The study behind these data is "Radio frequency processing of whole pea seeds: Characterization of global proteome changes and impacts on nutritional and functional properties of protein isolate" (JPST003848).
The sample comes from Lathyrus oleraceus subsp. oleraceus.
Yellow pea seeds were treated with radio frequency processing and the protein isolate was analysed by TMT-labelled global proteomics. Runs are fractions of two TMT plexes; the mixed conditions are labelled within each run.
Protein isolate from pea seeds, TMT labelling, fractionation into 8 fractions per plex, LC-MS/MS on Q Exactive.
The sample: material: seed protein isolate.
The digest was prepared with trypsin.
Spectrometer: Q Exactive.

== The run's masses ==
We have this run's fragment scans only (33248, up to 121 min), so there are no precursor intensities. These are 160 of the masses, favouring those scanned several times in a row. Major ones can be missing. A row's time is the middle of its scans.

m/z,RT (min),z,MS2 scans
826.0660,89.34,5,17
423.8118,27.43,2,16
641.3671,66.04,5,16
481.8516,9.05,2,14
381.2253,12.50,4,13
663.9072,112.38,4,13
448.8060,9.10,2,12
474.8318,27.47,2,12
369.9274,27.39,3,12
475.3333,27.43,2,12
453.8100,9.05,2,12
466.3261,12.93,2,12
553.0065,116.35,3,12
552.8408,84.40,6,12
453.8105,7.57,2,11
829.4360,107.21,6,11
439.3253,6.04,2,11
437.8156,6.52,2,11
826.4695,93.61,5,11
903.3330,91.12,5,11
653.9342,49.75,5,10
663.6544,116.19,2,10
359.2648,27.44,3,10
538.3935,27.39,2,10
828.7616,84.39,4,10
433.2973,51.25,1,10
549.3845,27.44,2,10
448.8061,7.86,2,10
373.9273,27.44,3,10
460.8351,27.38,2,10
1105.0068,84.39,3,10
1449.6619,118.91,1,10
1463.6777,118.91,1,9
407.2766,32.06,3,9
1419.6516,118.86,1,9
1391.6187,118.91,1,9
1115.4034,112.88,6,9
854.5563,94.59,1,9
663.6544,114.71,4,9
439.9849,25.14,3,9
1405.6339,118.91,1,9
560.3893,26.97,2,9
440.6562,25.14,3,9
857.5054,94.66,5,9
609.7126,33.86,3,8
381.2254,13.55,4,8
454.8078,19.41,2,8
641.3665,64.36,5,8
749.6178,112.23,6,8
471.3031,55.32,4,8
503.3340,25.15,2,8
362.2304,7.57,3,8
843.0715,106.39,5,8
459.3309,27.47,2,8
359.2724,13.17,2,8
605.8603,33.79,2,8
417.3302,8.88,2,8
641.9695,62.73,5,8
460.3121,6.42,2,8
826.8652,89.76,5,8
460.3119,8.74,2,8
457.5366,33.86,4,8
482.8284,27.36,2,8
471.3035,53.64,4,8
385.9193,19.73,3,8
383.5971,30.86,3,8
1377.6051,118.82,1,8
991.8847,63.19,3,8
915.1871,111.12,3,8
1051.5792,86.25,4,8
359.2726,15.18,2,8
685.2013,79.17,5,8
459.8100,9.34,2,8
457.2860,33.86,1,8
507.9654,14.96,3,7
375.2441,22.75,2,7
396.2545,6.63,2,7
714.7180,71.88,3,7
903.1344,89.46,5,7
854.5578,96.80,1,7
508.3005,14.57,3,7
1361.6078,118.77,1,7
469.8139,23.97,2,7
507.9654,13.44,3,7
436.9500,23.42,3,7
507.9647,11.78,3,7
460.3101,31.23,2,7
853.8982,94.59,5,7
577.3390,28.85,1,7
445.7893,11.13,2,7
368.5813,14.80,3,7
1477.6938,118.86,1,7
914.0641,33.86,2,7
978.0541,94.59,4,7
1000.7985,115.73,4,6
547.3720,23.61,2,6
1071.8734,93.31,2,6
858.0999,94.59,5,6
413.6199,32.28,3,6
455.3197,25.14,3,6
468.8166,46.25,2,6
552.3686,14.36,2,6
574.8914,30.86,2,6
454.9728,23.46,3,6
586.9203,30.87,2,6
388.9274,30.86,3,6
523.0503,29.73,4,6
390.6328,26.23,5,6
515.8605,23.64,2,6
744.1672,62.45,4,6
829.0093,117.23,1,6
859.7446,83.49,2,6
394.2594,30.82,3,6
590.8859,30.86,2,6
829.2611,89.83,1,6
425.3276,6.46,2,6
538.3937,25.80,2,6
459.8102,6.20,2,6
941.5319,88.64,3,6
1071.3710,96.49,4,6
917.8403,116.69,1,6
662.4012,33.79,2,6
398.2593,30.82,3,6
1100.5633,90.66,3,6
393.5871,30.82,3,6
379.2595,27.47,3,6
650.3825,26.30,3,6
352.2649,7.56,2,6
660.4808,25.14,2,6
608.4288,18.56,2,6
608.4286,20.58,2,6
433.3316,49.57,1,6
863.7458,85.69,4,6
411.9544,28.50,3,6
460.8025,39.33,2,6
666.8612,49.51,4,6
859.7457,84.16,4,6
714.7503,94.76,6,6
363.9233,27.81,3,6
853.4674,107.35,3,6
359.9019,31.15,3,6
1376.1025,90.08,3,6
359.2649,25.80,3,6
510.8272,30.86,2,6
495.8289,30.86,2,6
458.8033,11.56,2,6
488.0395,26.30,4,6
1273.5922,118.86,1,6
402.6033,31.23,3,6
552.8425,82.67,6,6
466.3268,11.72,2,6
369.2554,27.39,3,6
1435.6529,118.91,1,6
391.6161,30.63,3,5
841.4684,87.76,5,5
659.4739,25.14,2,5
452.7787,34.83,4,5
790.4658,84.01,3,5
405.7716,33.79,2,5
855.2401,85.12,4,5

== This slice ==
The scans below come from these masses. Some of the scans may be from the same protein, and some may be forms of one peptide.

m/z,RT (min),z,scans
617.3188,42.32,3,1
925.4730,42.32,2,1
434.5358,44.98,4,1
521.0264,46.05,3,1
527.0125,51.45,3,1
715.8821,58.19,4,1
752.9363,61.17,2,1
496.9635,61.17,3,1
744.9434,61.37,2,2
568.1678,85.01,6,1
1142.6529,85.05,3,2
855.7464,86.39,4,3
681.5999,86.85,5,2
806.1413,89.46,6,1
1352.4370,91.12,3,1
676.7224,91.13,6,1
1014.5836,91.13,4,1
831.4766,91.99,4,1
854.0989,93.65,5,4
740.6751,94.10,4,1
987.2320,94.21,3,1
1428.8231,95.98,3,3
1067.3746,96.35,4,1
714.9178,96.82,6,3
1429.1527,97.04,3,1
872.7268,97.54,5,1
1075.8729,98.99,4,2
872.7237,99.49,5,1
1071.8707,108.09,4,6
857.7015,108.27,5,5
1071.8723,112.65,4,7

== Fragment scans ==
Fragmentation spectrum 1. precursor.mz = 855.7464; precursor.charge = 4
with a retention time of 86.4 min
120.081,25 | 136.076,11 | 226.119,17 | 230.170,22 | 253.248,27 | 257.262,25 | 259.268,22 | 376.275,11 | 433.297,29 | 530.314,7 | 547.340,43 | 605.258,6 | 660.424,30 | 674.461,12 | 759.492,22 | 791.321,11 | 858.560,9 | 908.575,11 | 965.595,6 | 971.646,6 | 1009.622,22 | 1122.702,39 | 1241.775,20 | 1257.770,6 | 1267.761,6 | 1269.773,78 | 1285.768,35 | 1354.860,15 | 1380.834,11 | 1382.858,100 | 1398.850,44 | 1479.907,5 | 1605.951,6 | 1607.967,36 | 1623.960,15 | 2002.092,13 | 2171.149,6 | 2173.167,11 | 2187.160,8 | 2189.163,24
Peptide: [TMT6plex]-SK[TMT6plex]PHTLFLP[Oxidation]QYTDADFILVVLNGK[TMT6plex] - 60% / anything else - 40%
From: Vicilin 47k (vc-2, D3VNE2), if the peptide is right
Assignments: 376.275 y1, 433.297 y2, 547.340 y3, 660.424 y4, 759.492 y5, 858.560 y6, 971.646 y7, 674.461 b2, 908.575 b4, 1009.622 b5, 1122.702 b6, 1269.773 b7, 1382.858 b8, 1623.960 b10, 2189.163 b15, 530.314 y3-NH3, 1605.951 b10-H2O, 2171.149 b15-H2O, 1241.775 a7, 1354.860 a8, 120.081 immonium F, 136.076 immonium Y, 230.170 tag ion

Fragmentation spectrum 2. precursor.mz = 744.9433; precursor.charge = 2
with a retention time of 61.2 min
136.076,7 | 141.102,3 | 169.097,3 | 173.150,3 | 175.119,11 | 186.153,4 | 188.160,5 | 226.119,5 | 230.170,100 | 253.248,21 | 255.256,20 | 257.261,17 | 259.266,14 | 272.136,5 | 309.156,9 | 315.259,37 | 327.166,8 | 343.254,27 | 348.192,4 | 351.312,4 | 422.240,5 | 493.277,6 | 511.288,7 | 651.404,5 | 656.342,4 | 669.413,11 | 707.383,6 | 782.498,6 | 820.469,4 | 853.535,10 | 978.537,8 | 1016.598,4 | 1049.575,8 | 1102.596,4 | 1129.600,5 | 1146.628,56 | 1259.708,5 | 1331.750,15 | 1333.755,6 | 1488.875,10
Peptide: [TMT6plex]-LPAGTIAYLANR - 99%
From: Vicilin 47k (vc-2, D3VNE2)
Assignments: 175.119 y1, 707.383 y6, 820.469 y7, 978.537 y9, 1049.575 y10, 1146.628 y11, 343.254 b1, 669.413 b5, 782.498 b6, 853.535 b7, 1016.598 b8, 272.136 y2-NH3, 1129.600 y11-NH3, 651.404 b5-H2O, 315.259 a1, 1488.875 precursor, 141.102 int. PA-CO, 169.097 int. PA, 226.119 int. PAG, 327.166 int. PAGT, 348.192 int. IAY, 511.288 int. PAGTIA, 136.076 immonium Y, 230.170 tag ion

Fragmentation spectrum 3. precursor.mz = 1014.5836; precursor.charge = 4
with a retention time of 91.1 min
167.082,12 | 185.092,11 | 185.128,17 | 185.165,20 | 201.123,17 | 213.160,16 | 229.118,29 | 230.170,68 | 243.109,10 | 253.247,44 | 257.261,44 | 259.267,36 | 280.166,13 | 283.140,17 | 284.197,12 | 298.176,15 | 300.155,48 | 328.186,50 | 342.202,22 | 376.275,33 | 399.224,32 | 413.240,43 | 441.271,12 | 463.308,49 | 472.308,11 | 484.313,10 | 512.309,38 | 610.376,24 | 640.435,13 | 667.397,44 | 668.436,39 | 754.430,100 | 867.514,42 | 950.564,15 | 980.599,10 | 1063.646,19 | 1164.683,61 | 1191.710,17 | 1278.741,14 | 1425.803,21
Peptide: VLDLAIPVNK[TMT6plex]PGQLQSFLLSGTQNQPSLLSGFSK[TMT6plex] - 90%
From: Vicilin 47k (vc-2, D3VNE2)
Assignments: 376.275 y1, 463.308 y2, 610.376 y3, 667.397 y4, 754.430 y5, 867.514 y6, 980.599 y7, 1164.683 y9, 213.160 b2, 328.186 b3, 441.271 b4, 512.309 b5, 185.165 a2, 484.313 a5, 167.082 int. PS-H2O, 185.092 int. PS, 185.128 int. LA, 201.123 int. LS, 229.118 int. LD, 243.109 int. QN, 280.166 int. PSL-H2O, 283.140 int. PGQ, 298.176 int. PSL, 300.155 int. DLA, 342.202 int. LDL, 413.240 int. LDLA, 472.308 int. NK[TMT6plex], 230.170 tag ion

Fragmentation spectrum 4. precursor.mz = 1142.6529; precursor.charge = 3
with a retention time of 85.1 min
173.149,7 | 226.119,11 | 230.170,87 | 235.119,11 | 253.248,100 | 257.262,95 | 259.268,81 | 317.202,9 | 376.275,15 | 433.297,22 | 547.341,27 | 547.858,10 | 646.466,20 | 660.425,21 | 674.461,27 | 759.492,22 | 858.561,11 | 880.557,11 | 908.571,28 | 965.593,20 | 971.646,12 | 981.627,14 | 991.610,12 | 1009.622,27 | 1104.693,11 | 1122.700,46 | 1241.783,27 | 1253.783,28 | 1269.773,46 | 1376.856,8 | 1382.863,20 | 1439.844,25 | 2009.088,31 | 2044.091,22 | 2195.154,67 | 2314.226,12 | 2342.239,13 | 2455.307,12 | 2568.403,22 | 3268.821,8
Peptide: [TMT6plex]-SK[TMT6plex]PHTLFLPQYTDADFILVVLNGK[TMT6plex] + a sodium ion in place of a proton (+21.982 Da) (site open) - 90%
From: Vicilin 47k (vc-2, D3VNE2)
Assignments: 376.275 y1, 433.297 y2, 547.341 y3, 660.425 y4, 759.492 y5, 858.561 y6, 971.646 y7, 2044.091 y16, 317.202 b1, 674.461 b2, 908.571 b4, 1009.622 b5, 1122.700 b6, 1269.773 b7, 1382.863 b8, 2009.088 b13, 2195.154 b15, 2342.239 b16, 2455.307 b17, 2568.403 b18, 991.610 b5-H2O, 1104.693 b6-H2O, 646.466 a2, 981.627 a5, 1241.783 a7, 2314.226 a16, 226.119 int. PQ, 235.119 int. PH, 230.170 tag ion

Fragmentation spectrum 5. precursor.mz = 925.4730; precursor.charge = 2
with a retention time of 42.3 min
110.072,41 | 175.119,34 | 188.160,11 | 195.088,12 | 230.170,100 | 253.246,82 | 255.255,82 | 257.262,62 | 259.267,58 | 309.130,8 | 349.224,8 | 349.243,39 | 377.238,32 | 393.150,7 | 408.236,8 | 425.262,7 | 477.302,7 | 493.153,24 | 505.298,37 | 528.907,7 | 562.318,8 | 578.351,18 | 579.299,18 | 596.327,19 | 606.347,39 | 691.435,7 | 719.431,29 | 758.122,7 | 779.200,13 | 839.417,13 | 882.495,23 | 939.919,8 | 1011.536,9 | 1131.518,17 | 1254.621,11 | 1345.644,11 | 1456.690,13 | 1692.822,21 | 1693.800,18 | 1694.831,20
Peptide: [TMT6plex]-FQTLYENENGHIR - 99%
From: Vicilin 47k (vc-2, D3VNE2)
Assignments: 175.119 y1, 425.262 y3, 596.327 y5, 839.417 y7, 1131.518 y9, 1345.644 y11, 377.238 b1, 505.298 b2, 606.347 b3, 719.431 b4, 882.495 b5, 1011.536 b6, 1254.621 b8, 408.236 y3-NH3, 579.299 y5-NH3, 1456.690 y12-NH3, 349.243 a1, 477.302 a2, 578.351 a3, 691.435 a4, 195.088 int. GH, 309.130 int. NGH, 110.072 immonium H, 230.170 tag ion

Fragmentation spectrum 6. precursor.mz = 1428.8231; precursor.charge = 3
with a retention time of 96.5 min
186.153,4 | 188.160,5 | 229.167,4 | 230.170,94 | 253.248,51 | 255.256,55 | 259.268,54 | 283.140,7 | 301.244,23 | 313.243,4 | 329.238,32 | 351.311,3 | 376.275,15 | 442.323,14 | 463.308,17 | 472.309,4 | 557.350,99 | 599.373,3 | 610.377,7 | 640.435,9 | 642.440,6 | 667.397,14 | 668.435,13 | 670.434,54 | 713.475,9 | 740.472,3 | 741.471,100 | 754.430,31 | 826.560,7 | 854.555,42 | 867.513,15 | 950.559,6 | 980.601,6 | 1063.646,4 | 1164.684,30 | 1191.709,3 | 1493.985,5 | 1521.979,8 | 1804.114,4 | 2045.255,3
Relative to scan 3, this peptide measures about 229.14 Da heavier. Shared peaks include scan 3's y1, y2, y3, y4, y5, y6, y7 and y9.
Peptide: [TMT6plex]-VLDLAIPVNK[TMT6plex]PGQLQSFLLSGTQNQPSLLSGFSK[TMT6plex] - 99%
From: Vicilin 47k (vc-2, D3VNE2)
Assignments: 376.275 y1, 463.308 y2, 610.377 y3, 667.397 y4, 754.430 y5, 867.513 y6, 980.601 y7, 1164.684 y9, 329.238 b1, 442.323 b2, 557.350 b3, 670.434 b4, 741.471 b5, 854.555 b6, 1521.979 b10, 1804.114 b13, 2045.255 b15, 301.244 a1, 642.440 a4, 713.475 a5, 826.560 a6, 1493.985 a10, 283.140 int. PGQ, 472.309 int. NK[TMT6plex], 230.170 tag ion

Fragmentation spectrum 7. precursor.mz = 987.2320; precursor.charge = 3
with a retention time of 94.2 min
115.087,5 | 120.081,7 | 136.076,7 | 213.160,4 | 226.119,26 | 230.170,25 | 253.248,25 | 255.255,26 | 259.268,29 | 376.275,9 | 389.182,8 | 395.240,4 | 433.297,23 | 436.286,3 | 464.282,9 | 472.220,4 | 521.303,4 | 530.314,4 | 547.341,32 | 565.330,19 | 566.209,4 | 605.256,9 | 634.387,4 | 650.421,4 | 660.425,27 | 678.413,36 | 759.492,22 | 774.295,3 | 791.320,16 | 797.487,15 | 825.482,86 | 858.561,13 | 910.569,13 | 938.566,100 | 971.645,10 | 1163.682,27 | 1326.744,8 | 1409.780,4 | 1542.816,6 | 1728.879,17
Compared with scan 4, this peptide measures about 466.26 Da lighter. Shared peaks include scan 4's y1, y2, y3, y4, y5, y6 and y7. Moved by the same mass: that scan's b13 to 1542.816 (b11 here), b15 to 1728.879 (b13 here).
Peptide: [TMT6plex]-PHTLFLPQYTDADFILVVLNGK[TMT6plex] - 99%
From: Vicilin 47k (vc-2, D3VNE2)
Assignments: 376.275 y1, 433.297 y2, 547.341 y3, 660.425 y4, 759.492 y5, 858.561 y6, 971.645 y7, 464.282 b2, 565.330 b3, 678.413 b4, 825.482 b5, 938.566 b6, 1163.682 b8, 1326.744 b9, 1542.816 b11, 1728.879 b13, 530.314 y3-NH3, 1409.780 b10-H2O, 436.286 a2, 650.421 a4, 797.487 a5, 910.569 a6, 213.160 int. LV, 226.119 int. PQ, 389.182 int. PQY, 605.256 int. PQYTD, 120.081 immonium F, 136.076 immonium Y, 230.170 tag ion

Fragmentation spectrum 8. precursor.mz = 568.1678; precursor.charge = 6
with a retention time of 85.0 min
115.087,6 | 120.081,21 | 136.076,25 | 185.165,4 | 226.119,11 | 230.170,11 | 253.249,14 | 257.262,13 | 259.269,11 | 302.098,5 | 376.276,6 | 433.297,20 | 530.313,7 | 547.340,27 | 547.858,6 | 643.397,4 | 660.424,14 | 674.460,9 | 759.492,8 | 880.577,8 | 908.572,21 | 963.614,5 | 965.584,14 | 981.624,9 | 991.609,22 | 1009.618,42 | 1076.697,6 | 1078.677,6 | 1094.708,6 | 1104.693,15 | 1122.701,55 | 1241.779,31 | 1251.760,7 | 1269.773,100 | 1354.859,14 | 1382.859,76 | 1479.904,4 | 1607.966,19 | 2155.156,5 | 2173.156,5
Against scan 4, this peptide measures about 21.97 Da lighter. Shared peaks include scan 4's b6, b7, b8, y1, y2, y3, y4 and y5. Shifted by that mass: that scan's b15 to 2173.156.
Peptide: [TMT6plex]-SK[TMT6plex]PHTLFLPQYTDADFILVVLNGK[TMT6plex] - 99%
From: Vicilin 47k (vc-2, D3VNE2)
Assignments: 376.276 y1, 433.297 y2, 547.340 y3, 660.424 y4, 759.492 y5, 674.460 b2, 908.572 b4, 1009.618 b5, 1122.701 b6, 1269.773 b7, 1382.859 b8, 1479.904 b9, 1607.966 b10, 2173.156 b15, 530.313 y3-NH3, 643.397 y4-NH3, 991.609 b5-H2O, 1104.693 b6-H2O, 1251.760 b7-H2O, 2155.156 b15-H2O, 880.577 a4, 981.624 a5, 1094.708 a6, 1241.779 a7, 1354.859 a8, 226.119 int. PQ, 302.098 int. DAD, 120.081 immonium F, 136.076 immonium Y, 230.170 tag ion

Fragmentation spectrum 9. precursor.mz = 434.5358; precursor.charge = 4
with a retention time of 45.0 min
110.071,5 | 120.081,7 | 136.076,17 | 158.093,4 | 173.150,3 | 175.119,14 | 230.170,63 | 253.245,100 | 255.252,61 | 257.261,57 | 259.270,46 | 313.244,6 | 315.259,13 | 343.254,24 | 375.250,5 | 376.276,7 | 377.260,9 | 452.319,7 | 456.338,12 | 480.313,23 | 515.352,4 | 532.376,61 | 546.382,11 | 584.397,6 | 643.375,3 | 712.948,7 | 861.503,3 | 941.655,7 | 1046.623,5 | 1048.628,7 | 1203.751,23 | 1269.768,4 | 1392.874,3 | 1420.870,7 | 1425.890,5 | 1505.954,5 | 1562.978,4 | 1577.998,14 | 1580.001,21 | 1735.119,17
Peptide: [TMT6plex]-LLQK[TMT6plex]FDK[TMT6plex]R - 99%
From: Vicilin 47k (vc-2, D3VNE2)
Assignments: 175.119 y1, 532.376 y2, 1392.874 y7, 343.254 b1, 456.338 b2, 584.397 b3, 941.655 b4, 1203.751 b6, 158.093 y1-NH3, 515.352 y2-NH3, 315.259 a1, 1735.119 precursor, 120.081 immonium F, 230.170 tag ion

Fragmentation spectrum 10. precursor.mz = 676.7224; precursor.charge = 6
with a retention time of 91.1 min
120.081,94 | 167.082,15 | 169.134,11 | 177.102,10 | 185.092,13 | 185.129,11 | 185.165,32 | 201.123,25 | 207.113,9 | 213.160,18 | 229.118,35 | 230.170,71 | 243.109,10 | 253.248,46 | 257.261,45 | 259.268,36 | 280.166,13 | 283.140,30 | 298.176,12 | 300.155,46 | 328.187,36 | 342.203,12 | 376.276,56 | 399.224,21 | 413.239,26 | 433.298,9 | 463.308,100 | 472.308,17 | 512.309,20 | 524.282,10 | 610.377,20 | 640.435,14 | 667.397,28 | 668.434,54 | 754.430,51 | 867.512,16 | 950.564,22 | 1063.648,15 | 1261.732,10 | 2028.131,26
The same neutral mass as scan 3, in a different charge state and at about the same time. Shared peaks include scan 3's b3, b5, y1, y2, y3, y4, y5 and y6.
Peptide: VLDLAIPVNK[TMT6plex]PGQLQSFLLSGTQNQPSLLSGFSK[TMT6plex] - 90%
From: Vicilin 47k (vc-2, D3VNE2)
Assignments: 376.276 y1, 463.308 y2, 610.377 y3, 667.397 y4, 754.430 y5, 867.512 y6, 213.160 b2, 328.187 b3, 512.309 b5, 185.165 a2, 167.082 int. PS-H2O, 185.092 int. PS, 185.129 int. LA, 201.123 int. LS, 229.118 int. LD, 243.109 int. QN, 280.166 int. PSL-H2O, 283.140 int. PGQ, 298.176 int. PSL, 300.155 int. DLA, 342.203 int. LDL, 413.239 int. LDLA, 472.308 int. NK[TMT6plex], 524.282 int. PGQLQ, 668.434 int. PVNK[TMT6plex], 120.081 immonium F, 230.170 tag ion

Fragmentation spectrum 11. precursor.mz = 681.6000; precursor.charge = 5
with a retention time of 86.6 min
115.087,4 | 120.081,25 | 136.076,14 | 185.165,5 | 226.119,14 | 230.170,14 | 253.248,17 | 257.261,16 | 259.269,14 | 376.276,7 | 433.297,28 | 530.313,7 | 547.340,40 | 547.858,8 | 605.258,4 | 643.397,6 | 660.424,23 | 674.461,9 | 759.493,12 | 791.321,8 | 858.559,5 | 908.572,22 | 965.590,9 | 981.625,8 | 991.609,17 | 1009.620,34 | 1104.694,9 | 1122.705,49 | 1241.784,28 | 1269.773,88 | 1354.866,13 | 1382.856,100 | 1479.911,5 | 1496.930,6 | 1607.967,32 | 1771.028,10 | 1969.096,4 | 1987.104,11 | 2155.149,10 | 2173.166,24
Same neutral mass as scan 8, at another charge, but 2 min later. The peaks in common include that scan's b9, b10, b15, y1, y2, y3, y4 and y5.
Peptide: [TMT6plex]-SK[TMT6plex]PHTLFLPQYTDADFILVVLNGK[TMT6plex] - 99%
From: Vicilin 47k (vc-2, D3VNE2)
Assignments: 376.276 y1, 433.297 y2, 547.340 y3, 660.424 y4, 759.493 y5, 858.559 y6, 674.461 b2, 908.572 b4, 1009.620 b5, 1122.705 b6, 1269.773 b7, 1382.856 b8, 1479.911 b9, 1607.967 b10, 1771.028 b11, 1987.104 b13, 2173.166 b15, 530.313 y3-NH3, 643.397 y4-NH3, 991.609 b5-H2O, 1104.694 b6-H2O, 1969.096 b13-H2O, 2155.149 b15-H2O, 981.625 a5, 1241.784 a7, 1354.866 a8, 226.119 int. PQ, 605.258 int. PQYTD, 120.081 immonium F, 136.076 immonium Y, 230.170 tag ion

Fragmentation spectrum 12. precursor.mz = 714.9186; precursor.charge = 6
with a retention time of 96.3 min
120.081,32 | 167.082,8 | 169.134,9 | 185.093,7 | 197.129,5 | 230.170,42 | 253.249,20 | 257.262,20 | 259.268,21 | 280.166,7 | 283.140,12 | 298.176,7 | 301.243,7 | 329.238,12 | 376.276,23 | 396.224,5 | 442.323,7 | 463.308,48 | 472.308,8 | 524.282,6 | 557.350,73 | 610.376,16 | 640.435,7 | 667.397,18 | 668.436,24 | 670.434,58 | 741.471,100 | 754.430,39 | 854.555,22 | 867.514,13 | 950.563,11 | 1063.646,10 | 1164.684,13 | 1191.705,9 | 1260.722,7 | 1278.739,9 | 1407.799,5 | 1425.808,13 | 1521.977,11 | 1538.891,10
Same neutral mass as scan 6, in a different charge state and at about the same time. The peaks in common include scan 6's b10, y1, y2, y3, y4, y5, y6 and y9.
Peptide: [TMT6plex]-VLDLAIPVNK[TMT6plex]PGQLQSFLLSGTQNQPSLLSGFSK[TMT6plex] - 90%
From: Vicilin 47k (vc-2, D3VNE2)
Assignments: 376.276 y1, 463.308 y2, 610.376 y3, 667.397 y4, 754.430 y5, 867.514 y6, 1164.684 y9, 329.238 b1, 442.323 b2, 557.350 b3, 670.434 b4, 741.471 b5, 854.555 b6, 1521.977 b10, 301.243 a1, 167.082 int. PS-H2O, 169.134 int. PV-CO, 185.093 int. PS, 197.129 int. PV, 280.166 int. PSL-H2O, 283.140 int. PGQ, 298.176 int. PSL, 396.224 int. PGQL, 472.308 int. NK[TMT6plex], 524.282 int. PGQLQ, 120.081 immonium F, 230.170 tag ion

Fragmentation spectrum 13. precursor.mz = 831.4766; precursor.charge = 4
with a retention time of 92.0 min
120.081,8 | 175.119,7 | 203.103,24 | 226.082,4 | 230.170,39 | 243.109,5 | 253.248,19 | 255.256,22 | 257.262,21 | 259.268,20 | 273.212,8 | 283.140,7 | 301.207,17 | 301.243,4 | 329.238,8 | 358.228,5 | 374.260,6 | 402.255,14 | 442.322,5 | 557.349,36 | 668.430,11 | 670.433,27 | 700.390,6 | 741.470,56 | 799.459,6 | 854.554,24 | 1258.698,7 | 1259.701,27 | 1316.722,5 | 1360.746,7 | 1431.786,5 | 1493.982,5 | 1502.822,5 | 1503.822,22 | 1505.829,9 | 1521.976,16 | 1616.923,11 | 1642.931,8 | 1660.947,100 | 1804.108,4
Compared with scan 6, the neutral mass is about 961.57 Da lighter. Recurring here: that scan's b1, b2, b3, b4, b5, b6, b10 and b13.
Peptide: [TMT6plex]-VLDLAIPVNK[TMT6plex]PGQLQSFLLSGTQNQPS - 90%
From: Vicilin 47k (vc-2, D3VNE2)
Assignments: 203.103 y2, 329.238 b1, 442.322 b2, 557.349 b3, 670.433 b4, 741.470 b5, 854.554 b6, 1521.976 b10, 1804.108 b13, 301.243 a1, 1493.982 a10, 283.140 int. PGQ, 668.430 int. PVNK[TMT6plex], 120.081 immonium F, 230.170 tag ion

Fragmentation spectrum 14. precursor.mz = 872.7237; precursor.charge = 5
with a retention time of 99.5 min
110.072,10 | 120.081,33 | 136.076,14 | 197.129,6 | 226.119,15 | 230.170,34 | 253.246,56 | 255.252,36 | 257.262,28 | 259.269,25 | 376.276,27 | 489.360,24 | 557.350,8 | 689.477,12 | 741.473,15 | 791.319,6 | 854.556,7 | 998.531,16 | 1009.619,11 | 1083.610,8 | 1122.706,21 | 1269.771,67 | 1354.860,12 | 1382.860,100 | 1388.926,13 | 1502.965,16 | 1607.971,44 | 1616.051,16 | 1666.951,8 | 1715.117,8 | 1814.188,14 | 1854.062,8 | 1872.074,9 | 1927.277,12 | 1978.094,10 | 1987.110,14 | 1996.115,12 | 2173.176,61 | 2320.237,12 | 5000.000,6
Relative to scan 11, this peptide measures about 955.62 Da heavier. Recurring here: that scan's b5, b6, b7, b8, b10, b13, b15 and y1. Moved by the same mass: that scan's y2 to 1388.926 (y9 here), y3 to 1502.965 (y10 here), y4 to 1616.051 (y11 here), y5 to 1715.117 (y12 here), y6 to 1814.188 (y13 here).
Peptide: [TMT6plex]-SK[TMT6plex]PHTLFLPQYTDADFILVVLNGK[TMT6plex]ATLTVLK[TMT6plex] - 98%
From: Vicilin 47k (vc-2, D3VNE2)
Assignments: 376.276 y1, 489.360 y2, 689.477 y4, 1388.926 y9, 1502.965 y10, 1616.051 y11, 1715.117 y12, 1814.188 y13, 1927.277 y14, 1009.619 b5, 1122.706 b6, 1269.771 b7, 1382.860 b8, 1607.971 b10, 1872.074 b12, 1987.110 b13, 2173.176 b15, 2320.237 b16, 1854.062 b12-H2O, 1354.860 a8, 226.119 int. PQ, 110.072 immonium H, 120.081 immonium F, 136.076 immonium Y, 230.170 tag ion

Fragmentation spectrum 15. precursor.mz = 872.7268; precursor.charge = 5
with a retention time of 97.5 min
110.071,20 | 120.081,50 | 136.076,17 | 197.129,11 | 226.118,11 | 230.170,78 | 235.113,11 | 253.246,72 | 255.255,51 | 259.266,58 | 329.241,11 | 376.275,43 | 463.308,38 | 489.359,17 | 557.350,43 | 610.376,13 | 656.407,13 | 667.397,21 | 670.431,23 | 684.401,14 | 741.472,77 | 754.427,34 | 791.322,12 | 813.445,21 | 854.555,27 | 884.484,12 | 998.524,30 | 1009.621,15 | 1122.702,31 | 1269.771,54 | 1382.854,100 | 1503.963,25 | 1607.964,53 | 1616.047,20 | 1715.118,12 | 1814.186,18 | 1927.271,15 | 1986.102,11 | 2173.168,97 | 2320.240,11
The same precursor as scan 14, but 2 min earlier. The peaks in common include that scan's b15, b16, y1, y2, y11, y12, y13 and y14.
Peptide: [TMT6plex]-SK[TMT6plex]PHTLFLPQYTDADFILVVLNGK[TMT6plex]ATLTVLK[TMT6plex] - 90%
From: Vicilin 47k (vc-2, D3VNE2)
Assignments: 376.275 y1, 489.359 y2, 1616.047 y11, 1715.118 y12, 1814.186 y13, 1927.271 y14, 1009.621 b5, 1122.702 b6, 1269.771 b7, 1382.854 b8, 1607.964 b10, 2173.168 b15, 2320.240 b16, 226.118 int. PQ, 110.071 immonium H, 120.081 immonium F, 136.076 immonium Y, 230.170 tag ion

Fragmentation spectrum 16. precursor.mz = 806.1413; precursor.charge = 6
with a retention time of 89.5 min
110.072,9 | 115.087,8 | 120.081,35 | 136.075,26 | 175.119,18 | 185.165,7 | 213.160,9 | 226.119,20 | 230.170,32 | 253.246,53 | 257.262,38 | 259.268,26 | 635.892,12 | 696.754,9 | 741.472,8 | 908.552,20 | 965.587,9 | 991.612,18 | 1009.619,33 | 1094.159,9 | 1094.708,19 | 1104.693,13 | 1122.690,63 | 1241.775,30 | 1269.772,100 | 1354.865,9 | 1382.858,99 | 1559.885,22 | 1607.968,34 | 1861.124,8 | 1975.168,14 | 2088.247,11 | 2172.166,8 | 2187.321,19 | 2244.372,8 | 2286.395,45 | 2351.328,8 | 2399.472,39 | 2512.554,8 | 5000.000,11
Against scan 15, the neutral mass is about 472.21 Da heavier. The peaks in common include scan 15's b5, b7, b8 and b10. Moved by the same mass: scan 15's y11 to 2088.247 (y15 here), y12 to 2187.321 (y16 here), y13 to 2286.395 (y17 here), y14 to 2399.472 (y18 here).
Peptide: [TMT6plex]-SK[TMT6plex]PHTLFLPQYTDADFILVVLNGK[TMT6plex]ATLTVLK[TMT6plex]SNDR - 90%
From: Vicilin 47k (vc-2, D3VNE2)
Assignments: 175.119 y1, 1861.124 y13, 1975.168 y14, 2088.247 y15, 696.754 y15^3, 2187.321 y16, 1094.159 y16^2, 2286.395 y17, 2399.472 y18, 2512.554 y19, 1009.619 b5, 1269.772 b7, 1382.858 b8, 1607.968 b10, 991.612 b5-H2O, 1104.693 b6-H2O, 1241.775 a7, 1354.865 a8, 185.165 int. LV-CO, 213.160 int. LV, 226.119 int. PQ, 110.072 immonium H, 120.081 immonium F, 136.075 immonium Y, 230.170 tag ion

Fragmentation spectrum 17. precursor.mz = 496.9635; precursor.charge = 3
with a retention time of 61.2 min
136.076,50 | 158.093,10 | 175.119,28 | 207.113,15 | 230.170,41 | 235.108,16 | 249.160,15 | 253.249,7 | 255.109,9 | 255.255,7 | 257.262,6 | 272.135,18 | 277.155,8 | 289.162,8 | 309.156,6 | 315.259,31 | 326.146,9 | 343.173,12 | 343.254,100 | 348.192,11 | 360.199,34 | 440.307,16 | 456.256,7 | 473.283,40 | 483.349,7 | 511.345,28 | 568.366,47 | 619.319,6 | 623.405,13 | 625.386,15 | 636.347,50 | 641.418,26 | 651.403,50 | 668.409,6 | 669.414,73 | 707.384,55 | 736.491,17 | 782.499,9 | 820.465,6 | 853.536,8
Same neutral mass as scan 2, at another charge and at about the same time. Recurring here: that scan's b1, b5, b6, b7, y1, y6 and y7.
Peptide: [TMT6plex]-LPAGTIAYLANR - 99%
From: Vicilin 47k (vc-2, D3VNE2)
Assignments: 175.119 y1, 289.162 y2, 360.199 y3, 473.283 y4, 636.347 y5, 707.384 y6, 820.465 y7, 343.254 b1, 440.307 b2, 511.345 b3, 568.366 b4, 669.414 b5, 782.499 b6, 853.536 b7, 158.093 y1-NH3, 272.135 y2-NH3, 343.173 y3-NH3, 456.256 y4-NH3, 619.319 y5-NH3, 651.403 b5-H2O, 315.259 a1, 483.349 a3, 641.418 a5, 207.113 int. AY-CO, 235.108 int. AY, 249.160 int. YL-CO, 277.155 int. YL, 348.192 int. IAY, 136.076 immonium Y, 230.170 tag ion

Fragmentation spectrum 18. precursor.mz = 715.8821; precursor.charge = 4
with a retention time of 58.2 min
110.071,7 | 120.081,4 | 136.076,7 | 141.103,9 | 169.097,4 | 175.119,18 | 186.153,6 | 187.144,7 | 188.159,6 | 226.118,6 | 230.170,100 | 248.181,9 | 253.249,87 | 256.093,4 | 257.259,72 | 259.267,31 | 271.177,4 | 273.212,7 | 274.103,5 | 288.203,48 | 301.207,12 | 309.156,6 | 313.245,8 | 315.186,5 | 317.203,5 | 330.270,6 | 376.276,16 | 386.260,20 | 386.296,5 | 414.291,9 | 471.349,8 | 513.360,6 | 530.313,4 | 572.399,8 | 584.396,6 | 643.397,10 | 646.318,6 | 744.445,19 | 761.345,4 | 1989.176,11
Peptide: GDTIK[TMT6plex]LPAGTIAYLANRDDNEDLR - 90%
From: Vicilin 47k (vc-2, D3VNE2)
Assignments: 175.119 y1, 288.203 y2, 646.318 y5, 761.345 y6, 274.103 b3, 744.445 b5, 271.177 y2-NH3, 256.093 b3-H2O, 136.076 immonium Y, 230.170 tag ion

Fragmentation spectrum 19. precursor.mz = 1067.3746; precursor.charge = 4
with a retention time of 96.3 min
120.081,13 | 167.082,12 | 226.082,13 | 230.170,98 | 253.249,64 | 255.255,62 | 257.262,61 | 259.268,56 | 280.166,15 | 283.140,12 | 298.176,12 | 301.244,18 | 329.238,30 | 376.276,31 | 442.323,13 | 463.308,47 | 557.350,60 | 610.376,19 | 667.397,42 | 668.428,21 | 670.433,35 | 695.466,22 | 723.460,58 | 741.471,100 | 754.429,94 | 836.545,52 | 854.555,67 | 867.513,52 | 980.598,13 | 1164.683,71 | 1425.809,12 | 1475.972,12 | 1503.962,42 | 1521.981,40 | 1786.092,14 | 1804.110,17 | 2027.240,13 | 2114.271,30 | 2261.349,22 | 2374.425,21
Compared with scan 6, the neutral mass is about 17.98 Da lighter. Shared peaks include scan 6's y1, y2, y3, y4, y5, y6, y7 and y9.
Peptide: [TMT6plex]-VLDLAIPVNK[TMT6plex]PGQLQS[Dehydrated]FLLSGTQNQPSLLSGFSK[TMT6plex] - 50% / [TMT6plex]-VLDLAIPVNK[TMT6plex]PGQLQSFLLSGT[Dehydrated]QNQPSLLSGFSK[TMT6plex] - 10% / [TMT6plex]-VLDLAIPVNK[TMT6plex]PGQLQSFLLS[Dehydrated]GTQNQPSLLSGFSK[TMT6plex] - 10% / anything else - 30%
From: Vicilin 47k (vc-2, D3VNE2), if the peptide is right
Assignments for the first candidate: 376.276 y1, 463.308 y2, 610.376 y3, 667.397 y4, 754.429 y5, 867.513 y6, 980.598 y7, 1164.683 y9, 329.238 b1, 442.323 b2, 557.350 b3, 670.433 b4, 741.471 b5, 854.555 b6, 1521.981 b10, 1804.110 b13, 2114.271 b16, 2261.349 b17, 2374.425 b18, 723.460 b5-H2O, 836.545 b6-H2O, 1503.962 b10-H2O, 1786.092 b13-H2O, 2027.240 b15-H2O, 301.244 a1, 280.166 int. PSL-H2O, 283.140 int. PGQ, 298.176 int. PSL, 668.428 int. PVNK[TMT6plex], 120.081 immonium F, 230.170 tag ion

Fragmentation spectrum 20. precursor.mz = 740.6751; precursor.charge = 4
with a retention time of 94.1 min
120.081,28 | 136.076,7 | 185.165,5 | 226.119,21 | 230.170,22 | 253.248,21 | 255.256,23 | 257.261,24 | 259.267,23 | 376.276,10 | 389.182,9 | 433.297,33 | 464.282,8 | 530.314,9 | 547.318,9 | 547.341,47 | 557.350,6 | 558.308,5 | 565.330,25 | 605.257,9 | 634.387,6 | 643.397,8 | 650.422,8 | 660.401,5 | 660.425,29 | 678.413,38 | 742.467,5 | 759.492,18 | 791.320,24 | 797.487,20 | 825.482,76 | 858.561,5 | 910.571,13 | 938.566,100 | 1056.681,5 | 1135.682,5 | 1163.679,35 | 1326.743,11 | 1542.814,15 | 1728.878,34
The same neutral mass as scan 7, in a different charge state and at about the same time. Shared peaks include that scan's b11, b13, y1, y2, y3, y4, y5 and y6.
Peptide: [TMT6plex]-PHTLFLPQYTDADFILVVLNGK[TMT6plex] - 99%
From: Vicilin 47k (vc-2, D3VNE2)
Assignments: 376.276 y1, 433.297 y2, 547.341 y3, 660.425 y4, 759.492 y5, 858.561 y6, 464.282 b2, 565.330 b3, 678.413 b4, 825.482 b5, 938.566 b6, 1163.679 b8, 1326.743 b9, 1542.814 b11, 1728.878 b13, 530.314 y3-NH3, 643.397 y4-NH3, 742.467 y5-NH3, 547.318 b3-H2O, 660.401 b4-H2O, 650.422 a4, 797.487 a5, 910.571 a6, 1135.682 a8, 226.119 int. PQ, 389.182 int. PQY, 605.257 int. PQYTD, 120.081 immonium F, 136.076 immonium Y, 230.170 tag ion

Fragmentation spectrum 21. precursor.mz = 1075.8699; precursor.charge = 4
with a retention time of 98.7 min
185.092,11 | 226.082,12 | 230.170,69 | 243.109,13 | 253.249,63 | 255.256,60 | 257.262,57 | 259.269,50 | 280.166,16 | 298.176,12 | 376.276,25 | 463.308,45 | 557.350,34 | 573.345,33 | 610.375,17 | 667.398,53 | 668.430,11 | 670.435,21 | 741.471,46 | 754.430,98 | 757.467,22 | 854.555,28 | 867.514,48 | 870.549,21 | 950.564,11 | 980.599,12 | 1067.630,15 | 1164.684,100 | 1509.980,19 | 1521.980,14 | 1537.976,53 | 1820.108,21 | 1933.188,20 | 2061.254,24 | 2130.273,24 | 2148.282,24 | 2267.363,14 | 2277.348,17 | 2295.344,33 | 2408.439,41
Relative to scan 12, the neutral mass is about 15.98 Da heavier. The peaks in common include scan 12's b10, y1, y2, y3, y4, y5, y6 and y9.
Peptide: [TMT6plex]-VLDLAIPVNK[TMT6plex]P[Oxidation]GQLQSFLLSGTQNQPSLLSGFSK[TMT6plex] - 70% / [TMT6plex]-VLDLAIP[Oxidation]VNK[TMT6plex]PGQLQSFLLSGTQNQPSLLSGFSK[TMT6plex] - 5% / anything else - 25%
From: Vicilin 47k (vc-2, D3VNE2), if the peptide is right
Assignments for the first candidate: 376.276 y1, 463.308 y2, 610.375 y3, 667.398 y4, 754.430 y5, 867.514 y6, 980.599 y7, 1067.630 y8, 1164.684 y9, 557.350 b3, 670.435 b4, 741.471 b5, 854.555 b6, 1521.980 b10, 1820.108 b13, 1933.188 b14, 2061.254 b15, 2148.282 b16, 2295.344 b17, 2408.439 b18, 2130.273 b16-H2O, 2277.348 b17-H2O, 2267.363 a17, 185.092 int. PS, 243.109 int. QN, 280.166 int. PSL-H2O, 298.176 int. PSL, 668.430 int. PVNK[TMT6plex], 230.170 tag ion

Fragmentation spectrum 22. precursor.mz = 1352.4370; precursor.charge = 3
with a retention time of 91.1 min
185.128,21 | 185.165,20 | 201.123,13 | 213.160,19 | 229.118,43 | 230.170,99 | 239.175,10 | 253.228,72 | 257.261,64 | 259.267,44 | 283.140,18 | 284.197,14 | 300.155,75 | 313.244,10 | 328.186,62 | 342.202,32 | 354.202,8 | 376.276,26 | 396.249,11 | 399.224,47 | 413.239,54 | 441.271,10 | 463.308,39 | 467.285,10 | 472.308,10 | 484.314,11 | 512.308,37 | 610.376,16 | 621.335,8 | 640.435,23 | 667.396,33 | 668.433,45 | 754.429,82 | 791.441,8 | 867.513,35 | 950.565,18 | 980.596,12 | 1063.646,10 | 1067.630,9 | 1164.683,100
The same neutral mass as scan 10, in a different charge state and at about the same time. The peaks in common include scan 10's b3, b5, y1, y2, y3, y4, y5 and y6.
Peptide: VLDLAIPVNK[TMT6plex]PGQLQSFLLSGTQNQPSLLSGFSK[TMT6plex] - 90%
From: Vicilin 47k (vc-2, D3VNE2)
Assignments: 376.276 y1, 463.308 y2, 610.376 y3, 667.396 y4, 754.429 y5, 867.513 y6, 980.596 y7, 1067.630 y8, 1164.683 y9, 213.160 b2, 328.186 b3, 441.271 b4, 512.308 b5, 185.165 a2, 484.314 a5, 283.140 int. PGQ, 300.155 int. DLA, 342.202 int. LDL, 413.239 int. LDLA, 668.433 int. PVNK[TMT6plex], 230.170 tag ion

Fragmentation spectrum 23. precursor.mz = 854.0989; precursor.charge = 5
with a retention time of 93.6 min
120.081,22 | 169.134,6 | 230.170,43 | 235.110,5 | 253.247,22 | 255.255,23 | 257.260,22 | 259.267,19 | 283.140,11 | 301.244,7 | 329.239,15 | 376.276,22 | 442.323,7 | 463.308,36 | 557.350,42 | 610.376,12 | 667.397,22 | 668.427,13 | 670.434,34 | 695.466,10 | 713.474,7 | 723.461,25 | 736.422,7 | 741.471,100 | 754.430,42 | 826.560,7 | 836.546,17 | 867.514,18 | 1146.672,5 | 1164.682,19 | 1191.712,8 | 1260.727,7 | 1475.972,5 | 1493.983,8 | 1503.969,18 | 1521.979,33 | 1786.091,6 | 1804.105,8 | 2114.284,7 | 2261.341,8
Peptide: none found

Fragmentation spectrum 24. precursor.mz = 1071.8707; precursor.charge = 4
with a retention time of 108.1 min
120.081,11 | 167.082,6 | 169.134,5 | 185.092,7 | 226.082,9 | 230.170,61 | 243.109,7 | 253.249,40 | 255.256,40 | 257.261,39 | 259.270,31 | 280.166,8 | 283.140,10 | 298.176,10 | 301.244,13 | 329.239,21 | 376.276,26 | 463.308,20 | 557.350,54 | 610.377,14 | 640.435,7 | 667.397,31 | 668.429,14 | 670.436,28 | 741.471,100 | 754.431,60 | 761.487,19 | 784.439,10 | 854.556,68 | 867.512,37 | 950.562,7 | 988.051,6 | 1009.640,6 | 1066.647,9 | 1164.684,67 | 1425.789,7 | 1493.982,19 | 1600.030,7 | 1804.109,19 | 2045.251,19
The same neutral mass as scan 6, at another charge, but 12 min later. The peaks in common include that scan's b15, y1, y2, y3, y4, y5, y6 and y9.
Peptide: [TMT6plex]-VLDLAIPVNK[TMT6plex]PGQLQSFLLSGTQNQPSLLSGFSK[TMT6plex] - 90%
From: Vicilin 47k (vc-2, D3VNE2)
Assignments: 376.276 y1, 463.308 y2, 610.377 y3, 667.397 y4, 754.431 y5, 867.512 y6, 1164.684 y9, 329.239 b1, 557.350 b3, 670.436 b4, 741.471 b5, 854.556 b6, 761.487 b10^2, 1804.109 b13, 2045.251 b15, 1066.647 b16^2, 301.244 a1, 167.082 int. PS-H2O, 185.092 int. PS, 243.109 int. QN, 280.166 int. PSL-H2O, 283.140 int. PGQ, 298.176 int. PSL, 668.429 int. PVNK[TMT6plex], 120.081 immonium F, 230.170 tag ion

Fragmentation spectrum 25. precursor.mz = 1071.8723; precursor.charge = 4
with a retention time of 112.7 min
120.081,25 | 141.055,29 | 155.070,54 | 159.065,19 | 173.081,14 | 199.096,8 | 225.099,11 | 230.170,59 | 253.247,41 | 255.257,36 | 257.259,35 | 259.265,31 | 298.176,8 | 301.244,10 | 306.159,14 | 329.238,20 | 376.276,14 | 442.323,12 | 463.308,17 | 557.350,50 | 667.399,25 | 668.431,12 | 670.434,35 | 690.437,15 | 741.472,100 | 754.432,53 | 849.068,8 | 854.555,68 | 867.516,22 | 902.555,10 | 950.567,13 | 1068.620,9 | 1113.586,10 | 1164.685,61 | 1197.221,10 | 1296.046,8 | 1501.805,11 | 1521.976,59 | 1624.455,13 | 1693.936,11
Same precursor as scan 24, but 5 min later. Recurring here: that scan's b5, b6, y1, y2, y4, y5, y6 and y9.
Peptide: [TMT6plex]-VLDLAIPVNK[TMT6plex]PGQLQSFLLSGTQNQPSLLSGFSK[TMT6plex] - 90%
From: Vicilin 47k (vc-2, D3VNE2)
Assignments: 376.276 y1, 463.308 y2, 667.399 y4, 754.432 y5, 867.516 y6, 1164.685 y9, 329.238 b1, 442.323 b2, 557.350 b3, 670.434 b4, 741.472 b5, 854.555 b6, 1521.976 b10, 902.555 b13^2, 301.244 a1, 298.176 int. PSL, 668.431 int. PVNK[TMT6plex], 120.081 immonium F, 230.170 tag ion

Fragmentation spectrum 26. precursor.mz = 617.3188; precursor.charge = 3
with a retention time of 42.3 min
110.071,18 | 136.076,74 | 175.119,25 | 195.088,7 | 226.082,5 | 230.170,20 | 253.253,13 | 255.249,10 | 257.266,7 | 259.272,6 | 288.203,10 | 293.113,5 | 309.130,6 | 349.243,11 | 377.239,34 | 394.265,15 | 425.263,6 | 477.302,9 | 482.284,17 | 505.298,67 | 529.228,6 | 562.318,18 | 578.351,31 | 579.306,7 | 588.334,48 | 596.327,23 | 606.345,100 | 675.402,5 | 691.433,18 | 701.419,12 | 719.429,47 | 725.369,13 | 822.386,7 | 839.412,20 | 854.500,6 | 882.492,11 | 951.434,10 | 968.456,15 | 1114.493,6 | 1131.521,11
Same neutral mass as scan 5, at another charge and at about the same time. The peaks in common include that scan's b3, b4, b5, y1, y3, y5, y7 and y9.
Peptide: [TMT6plex]-FQTLYENENGHIR - 99%
From: Vicilin 47k (vc-2, D3VNE2)
Assignments: 175.119 y1, 288.203 y2, 425.263 y3, 482.284 y4, 596.327 y5, 725.369 y6, 839.412 y7, 968.456 y8, 1131.521 y9, 377.239 b1, 505.298 b2, 606.345 b3, 719.429 b4, 882.492 b5, 579.306 y5-NH3, 822.386 y7-NH3, 951.434 y8-NH3, 1114.493 y9-NH3, 588.334 b3-H2O, 701.419 b4-H2O, 349.243 a1, 477.302 a2, 578.351 a3, 691.433 a4, 854.500 a5, 195.088 int. GH, 293.113 int. YE, 309.130 int. NGH, 110.071 immonium H, 136.076 immonium Y, 230.170 tag ion

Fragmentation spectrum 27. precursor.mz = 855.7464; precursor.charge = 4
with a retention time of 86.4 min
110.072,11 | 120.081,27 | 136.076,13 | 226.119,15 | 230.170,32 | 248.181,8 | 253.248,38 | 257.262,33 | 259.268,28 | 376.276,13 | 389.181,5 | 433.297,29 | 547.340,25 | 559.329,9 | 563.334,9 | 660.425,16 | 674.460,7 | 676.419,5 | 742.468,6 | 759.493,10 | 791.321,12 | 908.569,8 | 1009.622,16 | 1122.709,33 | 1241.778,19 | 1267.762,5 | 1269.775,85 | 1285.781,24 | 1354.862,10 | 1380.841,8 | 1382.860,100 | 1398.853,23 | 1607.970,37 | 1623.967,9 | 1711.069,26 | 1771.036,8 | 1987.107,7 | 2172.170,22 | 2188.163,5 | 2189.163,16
Peptide: none found

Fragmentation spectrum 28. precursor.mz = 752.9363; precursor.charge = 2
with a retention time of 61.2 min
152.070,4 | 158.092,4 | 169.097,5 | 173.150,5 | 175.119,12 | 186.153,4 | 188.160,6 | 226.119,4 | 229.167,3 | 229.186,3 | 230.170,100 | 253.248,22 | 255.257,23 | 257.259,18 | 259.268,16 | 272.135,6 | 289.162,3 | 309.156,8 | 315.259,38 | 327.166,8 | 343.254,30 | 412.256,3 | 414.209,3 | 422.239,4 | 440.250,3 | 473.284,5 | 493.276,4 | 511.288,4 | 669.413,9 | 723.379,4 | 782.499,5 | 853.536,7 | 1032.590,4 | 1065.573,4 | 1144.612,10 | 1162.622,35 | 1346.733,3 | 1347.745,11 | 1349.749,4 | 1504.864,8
Peptide: no peptide assigned

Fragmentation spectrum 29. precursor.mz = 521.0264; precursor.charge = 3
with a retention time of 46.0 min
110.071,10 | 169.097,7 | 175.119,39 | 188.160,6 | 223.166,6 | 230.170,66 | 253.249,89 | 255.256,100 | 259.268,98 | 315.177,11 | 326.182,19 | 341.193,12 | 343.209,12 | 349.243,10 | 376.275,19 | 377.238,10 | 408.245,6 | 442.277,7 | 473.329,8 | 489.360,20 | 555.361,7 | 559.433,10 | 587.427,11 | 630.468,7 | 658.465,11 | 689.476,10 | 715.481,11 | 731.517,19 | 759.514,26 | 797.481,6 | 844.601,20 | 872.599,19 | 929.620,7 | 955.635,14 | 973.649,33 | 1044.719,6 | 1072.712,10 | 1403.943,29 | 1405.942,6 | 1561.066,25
Against scan 14, this peptide measures about 2798.52 Da lighter. The peaks in common include that scan's y1, y2 and y4.
Peptide: [TMT6plex]-K[TMT6plex]ATLTVLK[TMT6plex] - 99%
From: Vicilin 47k (vc-2, D3VNE2)
Assignments: 376.275 y1, 489.360 y2, 689.476 y4, 587.427 b1, 658.465 b2, 759.514 b3, 872.599 b4, 973.649 b5, 1072.712 b6, 955.635 b5-H2O, 559.433 a1, 630.468 a2, 731.517 a3, 844.601 a4, 1044.719 a6, 1561.066 precursor, 230.170 tag ion

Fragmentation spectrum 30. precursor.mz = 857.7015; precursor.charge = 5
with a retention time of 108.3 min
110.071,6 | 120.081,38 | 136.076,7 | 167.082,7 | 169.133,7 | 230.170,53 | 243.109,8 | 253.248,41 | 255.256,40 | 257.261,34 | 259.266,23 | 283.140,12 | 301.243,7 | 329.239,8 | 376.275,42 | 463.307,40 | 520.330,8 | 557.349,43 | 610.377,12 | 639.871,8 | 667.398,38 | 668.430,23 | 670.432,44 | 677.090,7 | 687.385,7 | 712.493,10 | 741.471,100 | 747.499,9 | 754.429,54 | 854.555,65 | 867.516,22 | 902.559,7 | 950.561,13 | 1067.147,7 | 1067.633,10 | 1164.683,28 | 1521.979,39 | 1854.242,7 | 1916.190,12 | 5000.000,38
The same neutral mass as scan 12, in a different charge state, but 12 min later. Recurring here: that scan's b10, y1, y2, y3, y4, y5, y6 and y9.
Peptide: [TMT6plex]-VLDLAIPVNK[TMT6plex]PGQLQSFLLSGTQNQPSLLSGFSK[TMT6plex] - 90%
From: Vicilin 47k (vc-2, D3VNE2)
Assignments: 376.275 y1, 463.307 y2, 610.377 y3, 667.398 y4, 754.429 y5, 867.516 y6, 1067.633 y8, 1164.683 y9, 329.239 b1, 557.349 b3, 670.432 b4, 741.471 b5, 854.555 b6, 1521.979 b10, 902.559 b13^2, 301.243 a1, 243.109 int. QN, 283.140 int. PGQ, 668.430 int. PVNK[TMT6plex], 120.081 immonium F, 230.170 tag ion

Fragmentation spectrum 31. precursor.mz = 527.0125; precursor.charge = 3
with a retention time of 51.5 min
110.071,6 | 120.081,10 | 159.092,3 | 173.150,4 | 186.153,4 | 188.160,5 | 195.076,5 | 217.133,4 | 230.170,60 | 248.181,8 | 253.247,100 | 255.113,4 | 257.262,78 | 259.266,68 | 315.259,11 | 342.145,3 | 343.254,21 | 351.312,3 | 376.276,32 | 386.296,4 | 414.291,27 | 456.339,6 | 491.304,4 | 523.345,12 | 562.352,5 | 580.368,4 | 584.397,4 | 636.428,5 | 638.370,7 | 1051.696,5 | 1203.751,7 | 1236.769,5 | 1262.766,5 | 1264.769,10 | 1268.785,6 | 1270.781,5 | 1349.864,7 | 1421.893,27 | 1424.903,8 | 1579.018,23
Against scan 9, the neutral mass is about 156.10 Da lighter. Recurring here: that scan's b1, b2, b3 and b6. Shifted by that mass: scan 9's y2 to 376.276 (y1 here), y7 to 1236.769 (y6 here).
Peptide: [TMT6plex]-LLQK[TMT6plex]FDK[TMT6plex] - 99%
From: Vicilin 47k (vc-2, D3VNE2)
Assignments: 376.276 y1, 491.304 y2, 638.370 y3, 562.352 y5^2, 1236.769 y6, 343.254 b1, 456.339 b2, 584.397 b3, 1203.751 b6, 315.259 a1, 1579.018 precursor, 120.081 immonium F, 230.170 tag ion

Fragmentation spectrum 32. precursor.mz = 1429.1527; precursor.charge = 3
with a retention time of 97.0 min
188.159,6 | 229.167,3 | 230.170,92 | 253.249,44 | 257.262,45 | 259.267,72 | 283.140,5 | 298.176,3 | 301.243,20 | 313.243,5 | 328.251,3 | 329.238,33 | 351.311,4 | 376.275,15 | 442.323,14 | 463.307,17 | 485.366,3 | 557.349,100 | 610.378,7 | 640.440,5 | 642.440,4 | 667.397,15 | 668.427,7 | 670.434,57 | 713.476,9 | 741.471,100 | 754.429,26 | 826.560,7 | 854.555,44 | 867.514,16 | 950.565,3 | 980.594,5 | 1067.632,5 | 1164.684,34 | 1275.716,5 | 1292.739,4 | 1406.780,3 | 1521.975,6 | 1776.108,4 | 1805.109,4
Peptide: [TMT6plex]-VLDLAIPVNK[TMT6plex]PGQ[Deamidated]LQSFLLSGTQNQPSLLSGFSK[TMT6plex] - 35% / [TMT6plex]-VLDLAIPVNK[TMT6plex]PGQLQSFLLSGTQNQPSLLSGFSK[TMT6plex] selected as M+1 - 15% / [TMT6plex]-VLDLAIPVNK[TMT6plex]PGQLQ[Deamidated]SFLLSGTQNQPSLLSGFSK[TMT6plex] - 10% / [TMT6plex]-VLDLAIPVNK[TMT6plex]PGQLQSFLLSGTQ[Deamidated]NQPSLLSGFSK[TMT6plex] - 10% / anything else - 30%
From: Vicilin 47k (vc-2, D3VNE2), if the peptide is right
Assignments for the first candidate: 376.275 y1, 463.307 y2, 610.378 y3, 667.397 y4, 754.429 y5, 867.514 y6, 980.594 y7, 1067.632 y8, 1164.684 y9, 1292.739 y10, 1406.780 y11, 329.238 b1, 442.323 b2, 557.349 b3, 670.434 b4, 741.471 b5, 854.555 b6, 1521.975 b10, 1275.716 y10-NH3, 301.243 a1, 642.440 a4, 713.476 a5, 826.560 a6, 298.176 int. PSL, 668.427 int. PVNK[TMT6plex], 230.170 tag ion

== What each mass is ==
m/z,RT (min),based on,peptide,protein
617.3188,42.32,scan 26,[TMT6plex]-FQTLYENENGHIR,vc-2
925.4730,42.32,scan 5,[TMT6plex]-FQTLYENENGHIR,vc-2
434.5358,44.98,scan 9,[TMT6plex]-LLQK[TMT6plex]FDK[TMT6plex]R,vc-2
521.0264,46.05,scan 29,[TMT6plex]-K[TMT6plex]ATLTVLK[TMT6plex],vc-2
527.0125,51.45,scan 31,[TMT6plex]-LLQK[TMT6plex]FDK[TMT6plex],vc-2
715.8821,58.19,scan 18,GDTIK[TMT6plex]LPAGTIAYLANRDDNEDLR,vc-2
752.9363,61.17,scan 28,not assigned,-
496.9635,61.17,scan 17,[TMT6plex]-LPAGTIAYLANR,vc-2
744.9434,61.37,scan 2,[TMT6plex]-LPAGTIAYLANR,vc-2
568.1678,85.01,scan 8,[TMT6plex]-SK[TMT6plex]PHTLFLPQYTDADFILVVLNGK[TMT6plex],vc-2
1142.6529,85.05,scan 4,"[TMT6plex]-SK[TMT6plex]PHTLFLPQYTDADFILVVLNGK[TMT6plex] and a sodium ion in place of a proton (+21.982 Da), position not fixed by the fragments",vc-2
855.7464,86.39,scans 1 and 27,[TMT6plex]-SK[TMT6plex]PHTLFLP[Oxidation]QYTDADFILVVLNGK[TMT6plex] (uncertain),"vc-2, if the peptide is right"
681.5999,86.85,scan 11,[TMT6plex]-SK[TMT6plex]PHTLFLPQYTDADFILVVLNGK[TMT6plex],vc-2
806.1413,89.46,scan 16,[TMT6plex]-SK[TMT6plex]PHTLFLPQYTDADFILVVLNGK[TMT6plex]ATLTVLK[TMT6plex]SNDR,vc-2
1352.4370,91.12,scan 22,VLDLAIPVNK[TMT6plex]PGQLQSFLLSGTQNQPSLLSGFSK[TMT6plex],vc-2
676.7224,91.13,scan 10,VLDLAIPVNK[TMT6plex]PGQLQSFLLSGTQNQPSLLSGFSK[TMT6plex],vc-2
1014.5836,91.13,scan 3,VLDLAIPVNK[TMT6plex]PGQLQSFLLSGTQNQPSLLSGFSK[TMT6plex],vc-2
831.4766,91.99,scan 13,[TMT6plex]-VLDLAIPVNK[TMT6plex]PGQLQSFLLSGTQNQPS,vc-2
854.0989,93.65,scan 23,not assigned,-
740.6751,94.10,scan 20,[TMT6plex]-PHTLFLPQYTDADFILVVLNGK[TMT6plex],vc-2
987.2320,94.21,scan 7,[TMT6plex]-PHTLFLPQYTDADFILVVLNGK[TMT6plex],vc-2
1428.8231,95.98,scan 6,[TMT6plex]-VLDLAIPVNK[TMT6plex]PGQLQSFLLSGTQNQPSLLSGFSK[TMT6plex],vc-2
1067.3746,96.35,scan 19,[TMT6plex]-VLDLAIPVNK[TMT6plex]PGQLQS[Dehydrated]FLLSGTQNQPSLLSGFSK[TMT6plex] (uncertain),"vc-2, if the peptide is right"
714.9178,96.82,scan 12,[TMT6plex]-VLDLAIPVNK[TMT6plex]PGQLQSFLLSGTQNQPSLLSGFSK[TMT6plex],vc-2
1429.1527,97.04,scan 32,[TMT6plex]-VLDLAIPVNK[TMT6plex]PGQ[Deamidated]LQSFLLSGTQNQPSLLSGFSK[TMT6plex] (only a guess),"vc-2, if the peptide is right"
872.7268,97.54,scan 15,[TMT6plex]-SK[TMT6plex]PHTLFLPQYTDADFILVVLNGK[TMT6plex]ATLTVLK[TMT6plex],vc-2
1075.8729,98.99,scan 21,[TMT6plex]-VLDLAIPVNK[TMT6plex]P[Oxidation]GQLQSFLLSGTQNQPSLLSGFSK[TMT6plex] (uncertain),"vc-2, if the peptide is right"
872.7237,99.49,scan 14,[TMT6plex]-SK[TMT6plex]PHTLFLPQYTDADFILVVLNGK[TMT6plex]ATLTVLK[TMT6plex],vc-2
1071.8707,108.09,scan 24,[TMT6plex]-VLDLAIPVNK[TMT6plex]PGQLQSFLLSGTQNQPSLLSGFSK[TMT6plex],vc-2
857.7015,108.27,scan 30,[TMT6plex]-VLDLAIPVNK[TMT6plex]PGQLQSFLLSGTQNQPSLLSGFSK[TMT6plex],vc-2
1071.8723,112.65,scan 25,[TMT6plex]-VLDLAIPVNK[TMT6plex]PGQLQSFLLSGTQNQPSLLSGFSK[TMT6plex],vc-2

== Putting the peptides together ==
- Scans 2, 3, 4, 5, 6, 7, 8, 9, 10, 11, 12, 13, 14, 15, 16, 17, 18, 20, 22, 24, 25, 26, 29, 30 and 31: 12 peptides of Vicilin 47k (vc-2, D3VNE2). These scans cover residues 39-59, 76-110 and 118-175 of its 438 residues. Scans 1, 19, 21 and 32 may belong here too.